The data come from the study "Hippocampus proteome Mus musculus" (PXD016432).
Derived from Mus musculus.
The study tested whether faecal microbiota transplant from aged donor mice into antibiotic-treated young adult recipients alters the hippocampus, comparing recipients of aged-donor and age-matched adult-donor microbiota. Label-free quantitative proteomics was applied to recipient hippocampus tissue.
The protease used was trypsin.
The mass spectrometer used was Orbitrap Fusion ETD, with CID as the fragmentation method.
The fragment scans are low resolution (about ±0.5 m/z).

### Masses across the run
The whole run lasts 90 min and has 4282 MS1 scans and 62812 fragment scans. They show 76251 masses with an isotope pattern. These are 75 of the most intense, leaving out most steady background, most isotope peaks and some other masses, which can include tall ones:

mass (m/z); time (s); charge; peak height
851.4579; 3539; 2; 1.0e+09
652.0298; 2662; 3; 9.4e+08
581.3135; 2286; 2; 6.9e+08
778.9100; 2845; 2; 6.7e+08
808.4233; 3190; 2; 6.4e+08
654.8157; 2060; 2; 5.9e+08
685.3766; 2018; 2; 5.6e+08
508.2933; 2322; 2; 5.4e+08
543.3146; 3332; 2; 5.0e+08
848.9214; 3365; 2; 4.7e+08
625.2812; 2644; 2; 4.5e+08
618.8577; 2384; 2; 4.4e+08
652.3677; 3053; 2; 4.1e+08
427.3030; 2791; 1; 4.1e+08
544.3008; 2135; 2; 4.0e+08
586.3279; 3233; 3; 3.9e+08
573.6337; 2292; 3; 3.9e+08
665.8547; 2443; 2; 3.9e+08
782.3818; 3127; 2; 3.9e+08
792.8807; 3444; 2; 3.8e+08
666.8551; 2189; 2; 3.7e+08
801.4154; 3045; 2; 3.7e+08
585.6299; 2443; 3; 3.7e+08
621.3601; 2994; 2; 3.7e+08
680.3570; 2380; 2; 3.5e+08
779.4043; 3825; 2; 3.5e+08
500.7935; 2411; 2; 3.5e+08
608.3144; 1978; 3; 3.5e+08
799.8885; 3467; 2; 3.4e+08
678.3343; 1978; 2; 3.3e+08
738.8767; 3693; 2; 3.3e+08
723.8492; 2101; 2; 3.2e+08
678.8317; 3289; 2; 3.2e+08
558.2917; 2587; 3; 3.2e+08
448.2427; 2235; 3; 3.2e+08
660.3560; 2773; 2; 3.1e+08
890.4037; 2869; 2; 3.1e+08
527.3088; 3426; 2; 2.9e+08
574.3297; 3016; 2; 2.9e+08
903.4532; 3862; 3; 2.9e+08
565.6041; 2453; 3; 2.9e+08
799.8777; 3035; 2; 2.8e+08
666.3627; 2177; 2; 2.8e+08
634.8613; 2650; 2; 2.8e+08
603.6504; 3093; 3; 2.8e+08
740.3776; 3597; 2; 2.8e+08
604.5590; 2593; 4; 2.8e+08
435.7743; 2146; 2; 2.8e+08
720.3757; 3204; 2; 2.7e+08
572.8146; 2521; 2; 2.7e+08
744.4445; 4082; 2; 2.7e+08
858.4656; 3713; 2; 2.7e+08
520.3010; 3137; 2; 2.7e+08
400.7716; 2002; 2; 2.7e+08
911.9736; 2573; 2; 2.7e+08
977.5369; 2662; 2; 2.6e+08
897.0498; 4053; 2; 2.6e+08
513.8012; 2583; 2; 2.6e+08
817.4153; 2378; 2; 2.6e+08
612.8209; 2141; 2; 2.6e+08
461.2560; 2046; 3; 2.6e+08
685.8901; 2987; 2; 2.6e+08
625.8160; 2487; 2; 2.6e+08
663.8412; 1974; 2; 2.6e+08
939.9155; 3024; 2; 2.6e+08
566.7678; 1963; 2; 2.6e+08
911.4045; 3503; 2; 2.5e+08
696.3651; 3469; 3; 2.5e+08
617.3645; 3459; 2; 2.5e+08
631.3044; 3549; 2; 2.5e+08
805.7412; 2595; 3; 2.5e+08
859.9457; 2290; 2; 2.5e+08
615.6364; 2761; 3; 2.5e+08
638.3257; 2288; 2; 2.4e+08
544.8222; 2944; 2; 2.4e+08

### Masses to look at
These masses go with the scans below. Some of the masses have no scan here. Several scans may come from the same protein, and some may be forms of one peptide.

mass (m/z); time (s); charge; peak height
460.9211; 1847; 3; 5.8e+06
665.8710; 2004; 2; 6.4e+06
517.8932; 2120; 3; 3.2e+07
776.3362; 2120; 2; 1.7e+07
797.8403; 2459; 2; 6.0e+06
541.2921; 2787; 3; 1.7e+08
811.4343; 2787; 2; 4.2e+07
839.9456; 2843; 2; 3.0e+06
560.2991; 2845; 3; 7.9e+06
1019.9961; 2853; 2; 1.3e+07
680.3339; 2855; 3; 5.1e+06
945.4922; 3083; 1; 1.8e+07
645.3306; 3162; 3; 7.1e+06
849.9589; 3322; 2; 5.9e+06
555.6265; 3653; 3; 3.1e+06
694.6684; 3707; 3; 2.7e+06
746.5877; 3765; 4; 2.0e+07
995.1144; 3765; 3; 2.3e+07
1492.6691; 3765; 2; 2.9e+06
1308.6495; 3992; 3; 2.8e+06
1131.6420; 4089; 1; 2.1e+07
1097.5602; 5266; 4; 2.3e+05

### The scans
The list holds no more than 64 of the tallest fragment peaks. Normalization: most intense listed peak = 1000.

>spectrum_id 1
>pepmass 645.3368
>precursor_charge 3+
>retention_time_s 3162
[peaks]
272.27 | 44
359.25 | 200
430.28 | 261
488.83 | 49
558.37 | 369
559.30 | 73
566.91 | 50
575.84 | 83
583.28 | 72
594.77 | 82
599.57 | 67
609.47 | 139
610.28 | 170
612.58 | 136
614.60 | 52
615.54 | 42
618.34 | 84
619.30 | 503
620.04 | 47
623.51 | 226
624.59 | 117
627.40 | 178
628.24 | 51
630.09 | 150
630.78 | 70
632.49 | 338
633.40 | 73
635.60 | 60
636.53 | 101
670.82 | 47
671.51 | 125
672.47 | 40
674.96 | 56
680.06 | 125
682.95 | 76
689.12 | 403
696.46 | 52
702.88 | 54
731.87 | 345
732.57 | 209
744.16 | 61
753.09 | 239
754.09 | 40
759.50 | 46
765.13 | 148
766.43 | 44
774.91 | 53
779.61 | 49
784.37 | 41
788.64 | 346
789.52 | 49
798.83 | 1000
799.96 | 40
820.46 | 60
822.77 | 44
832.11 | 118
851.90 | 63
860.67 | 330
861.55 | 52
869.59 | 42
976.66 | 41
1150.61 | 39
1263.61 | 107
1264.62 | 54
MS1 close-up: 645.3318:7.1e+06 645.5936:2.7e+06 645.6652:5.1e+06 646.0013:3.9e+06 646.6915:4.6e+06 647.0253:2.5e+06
Identified fragments:
y2: 272.27
y3: 359.25
y4: 430.28
y5: 558.37
y5 M+1: 559.30
b9-H2O 2+: 566.91
b9 2+: 575.84
b10-H2O 2+: 623.51
b10 2+: 632.49
y6: 671.51
y6 M+1: 672.47
b11-H2O 2+: 680.06
b11 2+: 689.12
b12 2+: 753.09
y7-H2O: 766.43
y7: 784.37
b13 2+: 788.64
b14 2+: 832.11
y14 2+: 860.67
b9: 1150.61
b10: 1263.61
b10 M+1: 1264.62
Peptide: TLDSWRDEFLIQASPR
Match confidence: favoured
Next best: none found
Protein: Ras-related protein Rab-7a (Rab7a, P51150), if the peptide is right

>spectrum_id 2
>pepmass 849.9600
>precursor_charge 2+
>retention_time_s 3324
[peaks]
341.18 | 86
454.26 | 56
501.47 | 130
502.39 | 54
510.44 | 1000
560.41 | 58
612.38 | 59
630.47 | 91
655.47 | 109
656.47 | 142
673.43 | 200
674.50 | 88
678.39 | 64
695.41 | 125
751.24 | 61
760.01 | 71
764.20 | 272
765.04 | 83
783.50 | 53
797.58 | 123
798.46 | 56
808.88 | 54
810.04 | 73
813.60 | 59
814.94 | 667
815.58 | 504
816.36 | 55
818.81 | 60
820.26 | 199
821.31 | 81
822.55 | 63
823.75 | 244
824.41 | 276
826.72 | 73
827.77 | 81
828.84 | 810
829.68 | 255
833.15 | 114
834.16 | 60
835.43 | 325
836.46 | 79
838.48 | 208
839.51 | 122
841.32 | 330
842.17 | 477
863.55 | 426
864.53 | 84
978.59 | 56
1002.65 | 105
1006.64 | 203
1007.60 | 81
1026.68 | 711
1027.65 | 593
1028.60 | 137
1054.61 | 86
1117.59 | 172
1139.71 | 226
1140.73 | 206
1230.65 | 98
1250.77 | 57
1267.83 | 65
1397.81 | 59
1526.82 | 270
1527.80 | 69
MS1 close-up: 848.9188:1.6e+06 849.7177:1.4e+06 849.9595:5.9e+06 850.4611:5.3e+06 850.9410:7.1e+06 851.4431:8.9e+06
Identified fragments:
b4: 560.41
y5-H2O: 612.38
y5: 630.47
b5-H2O: 655.47
b5-NH3: 656.47
b5: 673.43
b5 M+1: 674.50
y13 2+: 764.20
y7-NH3: 783.50
precursor-H2O 2+: 841.32
y9: 1026.68
y9 M+1: 1027.65
y10: 1139.71
y10 M+1: 1140.73
y11-NH3: 1250.77
y11: 1267.83
y13: 1526.82
y13 M+1: 1527.80
Peptide: [+43.0058]-EMQKLPEAVQLIEK
Match confidence: favoured
Next best: none found
Protein: Gamma-soluble NSF attachment protein (Napg, Q9CWZ7), if the peptide is right

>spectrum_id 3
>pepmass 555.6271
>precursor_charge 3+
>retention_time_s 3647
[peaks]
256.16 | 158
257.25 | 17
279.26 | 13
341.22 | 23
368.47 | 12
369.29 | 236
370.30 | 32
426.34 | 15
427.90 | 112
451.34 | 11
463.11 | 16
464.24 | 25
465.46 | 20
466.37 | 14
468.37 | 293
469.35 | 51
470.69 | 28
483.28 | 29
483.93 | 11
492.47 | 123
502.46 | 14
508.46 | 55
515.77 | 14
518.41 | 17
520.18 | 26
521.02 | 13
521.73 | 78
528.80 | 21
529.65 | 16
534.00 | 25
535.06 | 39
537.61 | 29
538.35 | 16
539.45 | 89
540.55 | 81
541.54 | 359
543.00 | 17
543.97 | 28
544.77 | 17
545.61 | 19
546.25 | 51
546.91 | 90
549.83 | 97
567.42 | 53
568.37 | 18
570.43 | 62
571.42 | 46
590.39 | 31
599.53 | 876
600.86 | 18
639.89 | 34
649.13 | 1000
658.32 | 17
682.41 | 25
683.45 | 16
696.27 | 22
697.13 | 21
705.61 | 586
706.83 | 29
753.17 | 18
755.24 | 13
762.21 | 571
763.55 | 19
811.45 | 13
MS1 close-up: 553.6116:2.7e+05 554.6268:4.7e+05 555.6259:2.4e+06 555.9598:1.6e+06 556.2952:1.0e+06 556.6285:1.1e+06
Identified fragments:
b2: 256.16
a3: 341.22
b3: 369.29
b3 M+1: 370.30
y7 2+: 427.90
b4: 468.37
b4 M+1: 469.35
y8 2+: 492.47
a5: 539.45
b5: 567.42
b5 M+1: 568.37
y10 2+: 599.53
y11 2+: 649.13
b6: 682.41
y12 2+: 705.61
y13 2+: 762.21
Peptide: [+43.0058]-VLLVVDEPHTDWAK
Match confidence: favoured
Next best: none found
Protein: Synapsin-2 (Syn2, Q64332), if the peptide is right

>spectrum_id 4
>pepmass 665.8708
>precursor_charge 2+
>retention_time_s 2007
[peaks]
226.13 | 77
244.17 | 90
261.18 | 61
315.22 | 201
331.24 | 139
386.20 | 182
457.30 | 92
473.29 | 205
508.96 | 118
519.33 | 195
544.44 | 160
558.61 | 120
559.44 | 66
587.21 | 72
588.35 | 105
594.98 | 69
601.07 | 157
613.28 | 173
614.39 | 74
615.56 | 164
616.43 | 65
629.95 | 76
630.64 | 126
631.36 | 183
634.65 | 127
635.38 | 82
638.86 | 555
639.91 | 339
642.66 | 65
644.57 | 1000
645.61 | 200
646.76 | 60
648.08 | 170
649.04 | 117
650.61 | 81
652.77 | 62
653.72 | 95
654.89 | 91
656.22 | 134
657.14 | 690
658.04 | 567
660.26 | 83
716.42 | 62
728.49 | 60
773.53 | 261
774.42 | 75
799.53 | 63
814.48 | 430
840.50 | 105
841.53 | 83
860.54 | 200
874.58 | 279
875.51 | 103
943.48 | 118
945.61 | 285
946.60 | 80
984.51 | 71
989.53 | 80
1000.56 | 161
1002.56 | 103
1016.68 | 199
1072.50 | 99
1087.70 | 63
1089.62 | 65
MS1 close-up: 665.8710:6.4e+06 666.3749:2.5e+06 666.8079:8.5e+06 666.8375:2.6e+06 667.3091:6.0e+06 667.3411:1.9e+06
Identified fragments:
b2-H2O: 226.13
b2: 244.17
b3: 315.22
y3: 331.24
b4: 386.20
b5: 457.30
y9 2+: 473.29
y10 2+: 508.96
y11 2+: 544.44
y5: 588.35
y12 2+: 601.07
precursor-H2O 2+: 657.14
y6: 716.42
y7: 773.53
y7 M+1: 774.42
y8: 874.58
y8 M+1: 875.51
y9: 945.61
y9 M+1: 946.60
b10: 1000.56
y10: 1016.68
y11: 1087.70
Peptide: [+43.0058]-SLAAATGKQELAK
Match confidence: probable
Next best: none found
Protein: Somatostatin (Sst, P60041)

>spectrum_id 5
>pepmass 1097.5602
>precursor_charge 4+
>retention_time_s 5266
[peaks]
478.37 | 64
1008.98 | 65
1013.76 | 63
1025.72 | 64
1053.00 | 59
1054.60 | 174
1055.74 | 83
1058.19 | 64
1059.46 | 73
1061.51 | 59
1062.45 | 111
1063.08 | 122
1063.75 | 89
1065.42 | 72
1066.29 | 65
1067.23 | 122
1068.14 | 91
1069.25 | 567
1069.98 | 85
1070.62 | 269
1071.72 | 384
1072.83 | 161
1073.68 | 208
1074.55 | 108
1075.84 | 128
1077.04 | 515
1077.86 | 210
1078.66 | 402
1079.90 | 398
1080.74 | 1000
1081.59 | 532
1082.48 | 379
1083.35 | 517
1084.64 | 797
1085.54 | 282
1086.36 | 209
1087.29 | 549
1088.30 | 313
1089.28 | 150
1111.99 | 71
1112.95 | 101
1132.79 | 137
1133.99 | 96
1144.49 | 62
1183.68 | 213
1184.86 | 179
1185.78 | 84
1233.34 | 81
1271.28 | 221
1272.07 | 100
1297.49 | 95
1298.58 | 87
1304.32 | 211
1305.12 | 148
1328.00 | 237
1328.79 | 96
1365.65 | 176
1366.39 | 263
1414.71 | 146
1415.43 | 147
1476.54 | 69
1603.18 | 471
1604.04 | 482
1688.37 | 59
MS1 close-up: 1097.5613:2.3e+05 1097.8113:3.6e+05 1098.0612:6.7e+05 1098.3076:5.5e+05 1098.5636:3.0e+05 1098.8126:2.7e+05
Identified fragments:
y4: 478.37
b9: 1013.76
y9: 1054.60
y9 M+1: 1055.74
b20 2+: 1062.45
y27 3+: 1069.25
b10: 1070.62
b29 3+: 1111.99
y18 2+: 1132.79
b21 2+: 1144.49
b11: 1183.68
b11 M+1: 1184.86
b33 3+: 1271.28
y21 2+: 1297.49
b34 3+: 1304.32
b35 3+: 1328.00
b36 3+: 1365.65
b37 3+: 1414.71
b26 2+: 1476.54
y27 2+: 1603.18
Peptide: HLVIGMQYAGLPSINSLESIYNFC[+57.0215]DKPWVFAQMVAIFK
Match confidence: uncertain
Next best: none found
Protein: Synapsin-2 (Syn2, Q64332), if the peptide is right

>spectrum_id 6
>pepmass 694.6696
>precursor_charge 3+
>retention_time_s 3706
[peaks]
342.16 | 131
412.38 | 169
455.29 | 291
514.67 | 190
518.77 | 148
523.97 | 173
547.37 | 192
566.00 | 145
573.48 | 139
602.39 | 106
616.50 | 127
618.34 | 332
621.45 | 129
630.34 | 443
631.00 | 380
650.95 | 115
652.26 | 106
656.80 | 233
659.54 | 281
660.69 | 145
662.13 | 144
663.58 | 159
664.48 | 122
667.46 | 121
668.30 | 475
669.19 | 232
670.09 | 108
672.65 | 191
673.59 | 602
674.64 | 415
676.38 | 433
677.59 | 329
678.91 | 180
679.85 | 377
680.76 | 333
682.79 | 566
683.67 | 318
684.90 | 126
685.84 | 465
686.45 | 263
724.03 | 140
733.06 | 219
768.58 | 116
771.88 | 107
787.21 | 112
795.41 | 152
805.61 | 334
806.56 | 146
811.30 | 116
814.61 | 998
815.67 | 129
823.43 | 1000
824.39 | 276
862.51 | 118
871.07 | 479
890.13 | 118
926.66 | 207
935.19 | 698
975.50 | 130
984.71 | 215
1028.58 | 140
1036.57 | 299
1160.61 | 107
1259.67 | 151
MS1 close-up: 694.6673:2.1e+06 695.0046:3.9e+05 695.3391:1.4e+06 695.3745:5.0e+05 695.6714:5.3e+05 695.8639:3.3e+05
Identified fragments:
b3: 342.16
y6 2+: 412.38
b4: 455.29
y8 2+: 518.77
b9 2+: 523.97
y4: 547.37
b5: 618.34
b11-H2O 2+: 621.45
b11 2+: 630.34
y5: 676.38
y12-H2O 2+: 724.03
y12 2+: 733.06
b13 2+: 768.58
y13 2+: 814.61
y6: 823.43
y6 M+1: 824.39
y14 2+: 871.07
b15 2+: 890.13
y15 2+: 935.19
b8 or y16-H2O 2+: 975.50
y16 2+: 984.71
b9-H2O: 1028.58
y8: 1036.57
b10: 1160.61
b11: 1259.67
Peptide: [+43.0058]-AVQLYQQTANVFENEER
Match confidence: favoured
Next best: none found
Protein: Gamma-soluble NSF attachment protein (Napg, Q9CWZ7), if the peptide is right

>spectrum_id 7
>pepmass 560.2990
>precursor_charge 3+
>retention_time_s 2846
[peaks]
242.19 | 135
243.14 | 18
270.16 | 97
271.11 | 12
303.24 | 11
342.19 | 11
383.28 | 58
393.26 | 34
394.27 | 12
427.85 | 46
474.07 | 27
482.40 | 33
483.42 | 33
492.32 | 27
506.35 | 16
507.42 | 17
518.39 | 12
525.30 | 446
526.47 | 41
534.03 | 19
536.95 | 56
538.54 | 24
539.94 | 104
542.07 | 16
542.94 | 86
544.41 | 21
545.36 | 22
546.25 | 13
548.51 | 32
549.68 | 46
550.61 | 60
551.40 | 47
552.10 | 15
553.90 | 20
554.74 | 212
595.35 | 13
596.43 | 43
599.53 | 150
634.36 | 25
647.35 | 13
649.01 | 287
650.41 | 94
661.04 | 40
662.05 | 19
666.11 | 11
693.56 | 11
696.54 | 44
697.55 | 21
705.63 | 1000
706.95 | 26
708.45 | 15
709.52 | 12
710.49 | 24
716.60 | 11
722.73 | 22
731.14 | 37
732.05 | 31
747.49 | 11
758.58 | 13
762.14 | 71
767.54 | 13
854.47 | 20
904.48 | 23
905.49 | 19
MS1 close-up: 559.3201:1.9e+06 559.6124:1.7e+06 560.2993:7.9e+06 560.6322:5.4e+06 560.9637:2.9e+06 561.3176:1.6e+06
Identified fragments:
a2: 242.19
b2: 270.16
b3: 383.28
y7 2+: 427.85
b4: 482.40
y8 2+: 492.32
precursor-H2O 3+: 554.74
y10 2+: 599.53
y11 2+: 649.01
y12 2+: 705.63
y13 2+: 762.14
y7: 854.47
Peptide: [+57.0215]-VLLVVDEPHTDWAK
Match confidence: probable
Next best: none found
Protein: Synapsin-2 (Syn2, Q64332)

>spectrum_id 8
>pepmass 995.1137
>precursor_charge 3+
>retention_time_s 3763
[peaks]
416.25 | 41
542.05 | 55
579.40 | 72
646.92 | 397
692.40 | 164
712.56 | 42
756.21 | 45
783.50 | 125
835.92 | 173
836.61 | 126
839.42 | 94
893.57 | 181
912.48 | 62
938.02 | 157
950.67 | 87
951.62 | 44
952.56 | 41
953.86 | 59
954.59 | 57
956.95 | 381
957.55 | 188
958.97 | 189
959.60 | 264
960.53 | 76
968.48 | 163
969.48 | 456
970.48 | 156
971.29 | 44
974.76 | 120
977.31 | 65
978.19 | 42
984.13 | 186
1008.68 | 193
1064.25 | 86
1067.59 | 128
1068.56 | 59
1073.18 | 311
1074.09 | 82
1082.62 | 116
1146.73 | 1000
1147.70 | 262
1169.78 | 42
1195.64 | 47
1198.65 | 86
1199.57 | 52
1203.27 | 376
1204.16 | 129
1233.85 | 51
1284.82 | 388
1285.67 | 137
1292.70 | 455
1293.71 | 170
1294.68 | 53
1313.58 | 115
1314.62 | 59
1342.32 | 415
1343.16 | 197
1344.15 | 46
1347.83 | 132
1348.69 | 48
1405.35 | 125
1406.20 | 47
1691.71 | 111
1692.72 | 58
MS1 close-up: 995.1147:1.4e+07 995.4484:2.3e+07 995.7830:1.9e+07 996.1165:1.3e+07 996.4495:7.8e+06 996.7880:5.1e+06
Identified fragments:
b4: 416.25
y9 2+: 542.05
b5: 579.40
y11 2+: 646.92
b6: 692.40
y12 2+: 712.56
y13 2+: 756.21
y6: 783.50
y14 2+: 835.92
b7: 839.42
y15 2+: 893.57
y7: 912.48
y23 3+: 938.02
y24 3+: 956.95
y16 2+: 958.97
b8: 968.48
y8: 969.48
y8 M+1: 970.48
y17 2+: 1008.68
y18-H2O 2+: 1064.25
b9: 1067.59
b9 M+1: 1068.56
y18 2+: 1073.18
y9: 1082.62
y19 2+: 1146.73
b20 2+: 1169.78
y10: 1195.64
b10: 1198.65
b10 M+1: 1199.57
y20 2+: 1203.27
b21 2+: 1233.85
y21 2+: 1284.82
y11: 1292.70
y11 M+1: 1293.71
b11: 1313.58
b11 M+1: 1314.62
y22 2+: 1342.32
b23 2+: 1347.83
b24 2+: 1405.35
b14: 1691.71
b14 M+1: 1692.72
Peptide: DGKDYIFEVMDC[+57.0215]SMPLIGEHQVEDR
Match confidence: secure
Next best: none found
Protein: Synapsin-2 (Syn2, Q64332)

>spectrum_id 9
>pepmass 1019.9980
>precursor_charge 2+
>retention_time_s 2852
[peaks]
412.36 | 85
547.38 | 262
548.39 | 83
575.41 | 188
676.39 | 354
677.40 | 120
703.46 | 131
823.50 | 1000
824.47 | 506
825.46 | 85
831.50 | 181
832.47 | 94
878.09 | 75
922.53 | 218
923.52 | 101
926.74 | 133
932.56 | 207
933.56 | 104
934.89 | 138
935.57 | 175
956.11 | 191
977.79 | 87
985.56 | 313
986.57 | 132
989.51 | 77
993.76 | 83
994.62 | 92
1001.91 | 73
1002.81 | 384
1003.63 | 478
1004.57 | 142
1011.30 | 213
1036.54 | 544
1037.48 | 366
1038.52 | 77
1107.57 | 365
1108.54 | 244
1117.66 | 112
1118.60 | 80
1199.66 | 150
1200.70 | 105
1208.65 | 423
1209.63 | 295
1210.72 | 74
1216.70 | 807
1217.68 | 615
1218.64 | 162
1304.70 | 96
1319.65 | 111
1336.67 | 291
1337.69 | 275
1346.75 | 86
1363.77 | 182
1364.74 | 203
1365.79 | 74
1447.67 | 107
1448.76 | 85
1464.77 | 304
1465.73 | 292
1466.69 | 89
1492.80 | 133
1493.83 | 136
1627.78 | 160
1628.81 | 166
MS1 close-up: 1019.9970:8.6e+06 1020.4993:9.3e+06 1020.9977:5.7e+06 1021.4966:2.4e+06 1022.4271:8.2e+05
Identified fragments:
b4: 412.36
y4: 547.38
y4 M+1: 548.39
b5: 575.41
y5: 676.39
y5 M+1: 677.40
b6: 703.46
y6: 823.50
y6 M+1: 824.47
b7: 831.50
b7 M+1: 832.47
y7: 922.53
y7 M+1: 923.52
b8: 932.56
b8 M+1: 933.56
b9-H2O: 985.56
b9: 1003.63
b9 M+1: 1004.57
precursor-H2O 2+: 1011.30
y8: 1036.54
y8 M+1: 1037.48
y9: 1107.57
y9 M+1: 1108.54
b10: 1117.66
b10 M+1: 1118.60
b11-NH3: 1199.66
b11-NH3 M+1: 1200.70
y10: 1208.65
y10 M+1: 1209.63
b11: 1216.70
b11 M+1: 1217.68
y11-NH3: 1319.65
y11: 1336.67
y11 M+1: 1337.69
b12-NH3: 1346.75
b12: 1363.77
y12: 1464.77
y12 M+1: 1465.73
b13: 1492.80
b13 M+1: 1493.83
y13: 1627.78
y13 M+1: 1628.81
Peptide: AVQLYQQTANVFENEER
Match confidence: secure
Next best: none found
Protein: Gamma-soluble NSF attachment protein (Napg, Q9CWZ7)

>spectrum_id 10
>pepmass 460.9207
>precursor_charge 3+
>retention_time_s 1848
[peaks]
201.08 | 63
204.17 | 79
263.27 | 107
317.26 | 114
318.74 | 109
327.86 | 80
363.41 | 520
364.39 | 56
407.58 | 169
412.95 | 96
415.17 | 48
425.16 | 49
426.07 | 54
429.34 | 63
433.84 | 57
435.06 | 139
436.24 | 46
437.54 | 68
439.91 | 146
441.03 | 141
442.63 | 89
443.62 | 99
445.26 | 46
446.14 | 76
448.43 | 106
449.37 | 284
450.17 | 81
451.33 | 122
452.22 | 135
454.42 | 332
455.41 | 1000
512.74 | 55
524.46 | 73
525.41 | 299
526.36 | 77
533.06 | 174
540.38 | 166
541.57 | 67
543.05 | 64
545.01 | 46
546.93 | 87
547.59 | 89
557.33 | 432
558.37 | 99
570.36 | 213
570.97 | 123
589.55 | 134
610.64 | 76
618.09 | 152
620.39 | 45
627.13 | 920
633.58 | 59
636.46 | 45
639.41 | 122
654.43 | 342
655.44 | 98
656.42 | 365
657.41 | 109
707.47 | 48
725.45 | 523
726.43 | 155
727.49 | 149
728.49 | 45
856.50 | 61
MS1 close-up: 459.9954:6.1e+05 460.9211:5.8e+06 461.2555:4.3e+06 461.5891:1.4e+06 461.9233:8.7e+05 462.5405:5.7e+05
Identified fragments:
y2: 204.17
y5 2+: 263.27
y3: 317.26
y6 2+: 327.86
y7 2+: 363.41
y8 2+: 412.95
y9 2+: 448.43
y4: 454.42
y10 2+: 512.74
y5: 525.41
y5 M+1: 526.36
b10 2+: 533.06
b5: 557.33
b5 M+1: 558.37
y11 2+: 570.36
b11 2+: 589.55
b12 2+ or y12-H2O 2+: 618.09
y12 2+: 627.13
y6-H2O: 636.46
y6: 654.43
y6 M+1: 655.44
b6: 656.42
b6 M+1: 657.41
y7-H2O: 707.47
y7: 725.45
y7 M+1: 726.43
b8: 856.50
Peptide: KLDEAVAEAHLGK
Match confidence: secure
Next best: none found
Protein: Adenosylhomocysteinase (Ahcy, P50247)

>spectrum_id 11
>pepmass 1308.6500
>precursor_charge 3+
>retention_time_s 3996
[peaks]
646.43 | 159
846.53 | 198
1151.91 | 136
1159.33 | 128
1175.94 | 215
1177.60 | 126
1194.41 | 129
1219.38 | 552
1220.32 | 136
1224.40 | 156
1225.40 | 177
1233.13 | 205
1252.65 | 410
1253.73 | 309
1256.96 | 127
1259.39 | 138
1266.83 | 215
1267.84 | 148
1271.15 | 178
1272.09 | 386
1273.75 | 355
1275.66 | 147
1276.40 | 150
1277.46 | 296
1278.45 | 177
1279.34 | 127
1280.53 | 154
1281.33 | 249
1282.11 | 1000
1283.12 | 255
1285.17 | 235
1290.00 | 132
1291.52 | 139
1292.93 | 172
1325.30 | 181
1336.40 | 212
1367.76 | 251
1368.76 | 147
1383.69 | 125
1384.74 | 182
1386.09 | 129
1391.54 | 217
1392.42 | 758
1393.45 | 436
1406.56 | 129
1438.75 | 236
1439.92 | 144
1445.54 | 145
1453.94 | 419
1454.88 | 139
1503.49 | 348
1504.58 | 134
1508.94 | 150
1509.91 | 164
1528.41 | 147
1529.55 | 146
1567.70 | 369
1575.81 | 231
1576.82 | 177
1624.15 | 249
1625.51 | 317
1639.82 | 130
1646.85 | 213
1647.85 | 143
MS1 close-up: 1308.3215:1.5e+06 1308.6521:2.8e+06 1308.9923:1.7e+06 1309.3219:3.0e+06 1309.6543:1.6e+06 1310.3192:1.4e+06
Identified fragments:
y5: 646.43
y21 2+: 1151.91
y10-H2O: 1177.60
y22 2+: 1225.40
y11: 1252.65
y11 M+1: 1253.73
b11: 1275.66
y23 2+: 1290.00
y24 2+: 1325.30
y12: 1367.76
y12 M+1: 1368.76
y13: 1438.75
y13 M+1: 1439.92
y27 2+: 1503.49
y28 2+: 1567.70
y14: 1575.81
y14 M+1: 1576.82
b30 2+: 1639.82
y15: 1646.85
y15 M+1: 1647.85
Peptide: ILGDYDIKVEQ[+0.9840]AEFSELNLVAHADGTYAVDMQVLR
Match confidence: uncertain
Next best: ILGDYDIKVEQAEFSELN[+0.9840]LVAHADGTYAVDMQVLR, outside chance
Protein: Synapsin-2 (Syn2, Q64332), if the peptide is right

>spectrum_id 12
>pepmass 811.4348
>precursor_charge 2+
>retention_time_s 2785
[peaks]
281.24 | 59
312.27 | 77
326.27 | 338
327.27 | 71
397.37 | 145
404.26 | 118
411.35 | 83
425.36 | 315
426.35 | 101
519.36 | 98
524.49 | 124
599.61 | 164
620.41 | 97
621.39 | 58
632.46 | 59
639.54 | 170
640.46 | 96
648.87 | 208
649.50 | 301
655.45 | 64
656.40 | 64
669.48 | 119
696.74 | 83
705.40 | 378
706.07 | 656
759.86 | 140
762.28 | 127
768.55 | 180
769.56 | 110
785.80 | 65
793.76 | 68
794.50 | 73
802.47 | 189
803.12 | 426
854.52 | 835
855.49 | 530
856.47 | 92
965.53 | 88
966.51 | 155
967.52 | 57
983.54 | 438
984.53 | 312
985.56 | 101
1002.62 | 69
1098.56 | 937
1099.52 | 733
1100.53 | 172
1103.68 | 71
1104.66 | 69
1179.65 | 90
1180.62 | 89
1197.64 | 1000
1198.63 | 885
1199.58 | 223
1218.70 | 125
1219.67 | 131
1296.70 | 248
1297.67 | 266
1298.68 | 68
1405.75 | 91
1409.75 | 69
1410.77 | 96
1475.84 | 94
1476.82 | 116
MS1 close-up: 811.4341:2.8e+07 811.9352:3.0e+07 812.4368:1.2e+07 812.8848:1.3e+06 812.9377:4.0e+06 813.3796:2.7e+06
Compared with scan 7, the neutral mass is about 57.02 Da lighter. Shared peaks include scan 7's y7, y10 2+, y11 2+, y12 2+ and y13 2+. Moved by the same mass: scan 7's b3 to 326.27, b4 to 425.36.
Identified fragments:
b3: 326.27
a4: 397.37
y3: 404.26
b4: 425.36
b4 M+1: 426.35
y4: 519.36
b5: 524.49
y10 2+: 599.61
y5: 620.41
b6: 639.54
y11 2+: 648.87
y12 2+: 705.40
y13 2+: 762.28
b7: 768.55
b7 M+1: 769.56
precursor-H2O 2+: 802.47
y7: 854.52
y7 M+1: 855.49
y8-H2O: 965.53
y8-NH3: 966.51
y8-NH3 M+1: 967.52
y8: 983.54
y8 M+1: 984.53
b9: 1002.62
y9: 1098.56
y9 M+1: 1099.52
b10: 1103.68
y10-H2O: 1179.65
y10: 1197.64
y10 M+1: 1198.63
b11: 1218.70
y11: 1296.70
y12: 1409.75
b13: 1475.84
Peptide: VLLVVDEPHTDWAK
Match confidence: secure
Next best: none found
Protein: Synapsin-2 (Syn2, Q64332)

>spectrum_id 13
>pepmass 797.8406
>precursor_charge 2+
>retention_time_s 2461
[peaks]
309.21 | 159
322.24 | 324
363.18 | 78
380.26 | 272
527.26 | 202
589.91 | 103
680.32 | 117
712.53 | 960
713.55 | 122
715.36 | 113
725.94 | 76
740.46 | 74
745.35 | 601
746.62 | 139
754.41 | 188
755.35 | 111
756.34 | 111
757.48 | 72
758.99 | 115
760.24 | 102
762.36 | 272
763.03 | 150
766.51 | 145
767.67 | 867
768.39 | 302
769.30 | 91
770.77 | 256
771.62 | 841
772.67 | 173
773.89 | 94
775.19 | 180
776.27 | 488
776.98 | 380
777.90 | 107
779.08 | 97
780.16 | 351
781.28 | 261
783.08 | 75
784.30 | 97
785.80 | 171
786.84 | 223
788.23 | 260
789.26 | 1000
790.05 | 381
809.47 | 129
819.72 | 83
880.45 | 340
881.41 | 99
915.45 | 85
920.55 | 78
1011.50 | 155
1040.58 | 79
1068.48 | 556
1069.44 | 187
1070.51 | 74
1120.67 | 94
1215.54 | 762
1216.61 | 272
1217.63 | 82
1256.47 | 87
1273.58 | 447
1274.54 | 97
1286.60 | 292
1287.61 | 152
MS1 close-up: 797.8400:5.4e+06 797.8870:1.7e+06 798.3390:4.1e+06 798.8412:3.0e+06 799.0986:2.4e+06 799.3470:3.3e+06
Identified fragments:
b2: 309.21
y2: 322.24
b3-NH3: 363.18
b3: 380.26
b4: 527.26
y5: 680.32
y12 2+: 712.53
b6: 715.36
b7-H2O: 768.39
b7-H2O M+1: 769.30
precursor-H2O 2+: 789.26
y6: 809.47
y7: 880.45
y7 M+1: 881.41
b8: 915.45
y8: 1011.50
y9: 1068.48
y9 M+1: 1069.44
y10: 1215.54
y10 M+1: 1216.61
b11-NH3: 1256.47
b11: 1273.58
b11 M+1: 1274.54
y11: 1286.60
y11 M+1: 1287.61
Peptide: [+43.0058]-QHAFGMAENEDFR
Match confidence: probable
Next best: none found
Protein: Synapsin-2 (Syn2, Q64332)

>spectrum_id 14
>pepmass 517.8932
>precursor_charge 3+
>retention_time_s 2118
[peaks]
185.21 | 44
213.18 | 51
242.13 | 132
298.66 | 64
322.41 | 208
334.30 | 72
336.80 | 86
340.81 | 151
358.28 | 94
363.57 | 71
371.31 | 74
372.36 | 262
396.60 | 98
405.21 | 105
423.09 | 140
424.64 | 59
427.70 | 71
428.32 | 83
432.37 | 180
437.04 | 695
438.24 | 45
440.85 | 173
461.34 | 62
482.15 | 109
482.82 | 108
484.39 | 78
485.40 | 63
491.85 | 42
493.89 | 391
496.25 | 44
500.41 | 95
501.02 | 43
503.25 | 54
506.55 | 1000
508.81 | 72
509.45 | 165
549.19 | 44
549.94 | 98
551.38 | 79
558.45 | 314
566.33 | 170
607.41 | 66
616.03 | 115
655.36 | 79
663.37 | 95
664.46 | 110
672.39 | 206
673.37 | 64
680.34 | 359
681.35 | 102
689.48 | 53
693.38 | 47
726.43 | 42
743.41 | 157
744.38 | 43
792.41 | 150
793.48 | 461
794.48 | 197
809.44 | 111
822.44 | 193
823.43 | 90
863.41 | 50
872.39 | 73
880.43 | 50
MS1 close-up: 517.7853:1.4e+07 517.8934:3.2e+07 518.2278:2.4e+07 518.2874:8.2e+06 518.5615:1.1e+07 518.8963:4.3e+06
Relative to scan 13, the neutral mass is about 43.01 Da lighter. Recurring here: that scan's y5, y6 and y7. Moved by the same mass: that scan's b4 to 484.39, b6 to 672.39, b8 to 872.39.
Identified fragments:
b6 2+: 336.80
y5 2+: 340.81
b7 2+: 372.36
y6 2+: 405.21
b8 2+: 437.04
y7 2+: 440.85
b4: 484.39
b9 2+: 493.89
y8 2+: 506.55
b10 2+: 558.45
y4: 566.33
b11 2+: 616.03
b6-NH3: 655.36
y5-NH3: 663.37
b6: 672.39
b6 M+1: 673.37
y5: 680.34
y5 M+1: 681.35
b12 2+: 689.48
b7: 743.41
b7 M+1: 744.38
y6-NH3: 792.41
y6: 809.44
y7-NH3: 863.41
b8: 872.39
y7: 880.43
Peptide: QHAFGMAENEDFR
Match confidence: secure
Next best: none found
Protein: Synapsin-2 (Syn2, Q64332)

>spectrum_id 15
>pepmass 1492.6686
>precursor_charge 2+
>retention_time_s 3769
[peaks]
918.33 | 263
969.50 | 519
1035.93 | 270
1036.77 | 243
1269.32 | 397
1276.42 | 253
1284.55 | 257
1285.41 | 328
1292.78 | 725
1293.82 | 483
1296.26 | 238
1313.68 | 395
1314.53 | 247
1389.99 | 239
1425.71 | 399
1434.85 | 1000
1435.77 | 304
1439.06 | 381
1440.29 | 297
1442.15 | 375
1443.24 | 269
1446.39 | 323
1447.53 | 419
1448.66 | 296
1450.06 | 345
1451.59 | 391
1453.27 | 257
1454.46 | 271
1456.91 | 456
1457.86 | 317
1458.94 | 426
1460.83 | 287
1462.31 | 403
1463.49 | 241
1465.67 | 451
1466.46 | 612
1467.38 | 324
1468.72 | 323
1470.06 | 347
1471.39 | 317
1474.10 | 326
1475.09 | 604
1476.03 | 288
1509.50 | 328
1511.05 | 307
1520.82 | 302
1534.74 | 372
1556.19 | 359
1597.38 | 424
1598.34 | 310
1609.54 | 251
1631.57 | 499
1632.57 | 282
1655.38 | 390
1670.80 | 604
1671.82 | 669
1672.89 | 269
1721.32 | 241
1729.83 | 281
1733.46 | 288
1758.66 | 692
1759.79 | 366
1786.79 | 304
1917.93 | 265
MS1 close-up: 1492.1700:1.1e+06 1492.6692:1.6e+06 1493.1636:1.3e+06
Identified fragments:
y8: 969.50
y21 2+: 1284.55
y11: 1292.78
y11 M+1: 1293.82
b11: 1313.68
b11 M+1: 1314.53
y24 2+: 1434.85
y13: 1511.05
y14: 1670.80
y14 M+1: 1671.82
Peptide: DGKDYIFEVMDC[+57.0215]SMPLIGEHQVEDR isolated at M+1
Match confidence: probable
Next best: none found
Protein: Synapsin-2 (Syn2, Q64332)

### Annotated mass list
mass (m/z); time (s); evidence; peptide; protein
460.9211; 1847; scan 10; KLDEAVAEAHLGK; Ahcy
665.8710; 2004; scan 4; [+43.0058]-SLAAATGKQELAK; Sst
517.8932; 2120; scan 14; QHAFGMAENEDFR; Syn2
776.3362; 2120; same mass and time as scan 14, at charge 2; QHAFGMAENEDFR; Syn2
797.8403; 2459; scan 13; [+43.0058]-QHAFGMAENEDFR; Syn2
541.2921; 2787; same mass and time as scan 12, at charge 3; VLLVVDEPHTDWAK; Syn2
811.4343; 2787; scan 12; VLLVVDEPHTDWAK; Syn2
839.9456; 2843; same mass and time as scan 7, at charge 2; [+57.0215]-VLLVVDEPHTDWAK; Syn2
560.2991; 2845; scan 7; [+57.0215]-VLLVVDEPHTDWAK; Syn2
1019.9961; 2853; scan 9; AVQLYQQTANVFENEER; Napg
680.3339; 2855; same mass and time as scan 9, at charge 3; AVQLYQQTANVFENEER; Napg
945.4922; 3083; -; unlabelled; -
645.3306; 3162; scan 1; TLDSWRDEFLIQASPR (uncertain); Rab7a, if the peptide is right
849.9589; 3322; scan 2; [+43.0058]-EMQKLPEAVQLIEK (uncertain); Napg, if the peptide is right
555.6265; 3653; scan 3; [+43.0058]-VLLVVDEPHTDWAK (uncertain); Syn2, if the peptide is right
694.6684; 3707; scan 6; [+43.0058]-AVQLYQQTANVFENEER (uncertain); Napg, if the peptide is right
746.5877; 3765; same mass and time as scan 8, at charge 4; DGKDYIFEVMDC[+57.0215]SMPLIGEHQVEDR; Syn2
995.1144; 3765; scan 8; DGKDYIFEVMDC[+57.0215]SMPLIGEHQVEDR; Syn2
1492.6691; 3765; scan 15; DGKDYIFEVMDC[+57.0215]SMPLIGEHQVEDR isolated at M+1; Syn2
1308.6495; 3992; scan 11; ILGDYDIKVEQ[+0.9840]AEFSELNLVAHADGTYAVDMQVLR (only a guess); Syn2, if the peptide is right
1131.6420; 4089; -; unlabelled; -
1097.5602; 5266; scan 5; HLVIGMQYAGLPSINSLESIYNFC[+57.0215]DKPWVFAQMVAIFK (uncertain); Syn2, if the peptide is right

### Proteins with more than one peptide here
- Scans 7, 8, 12, 13, 14 and 15: 3 peptides of Synapsin-2 (Syn2, Q64332). These scans cover residues 116-129, 188-200 and 380-404 of its 586 residues. Scans 3, 5 and 11 may belong here too.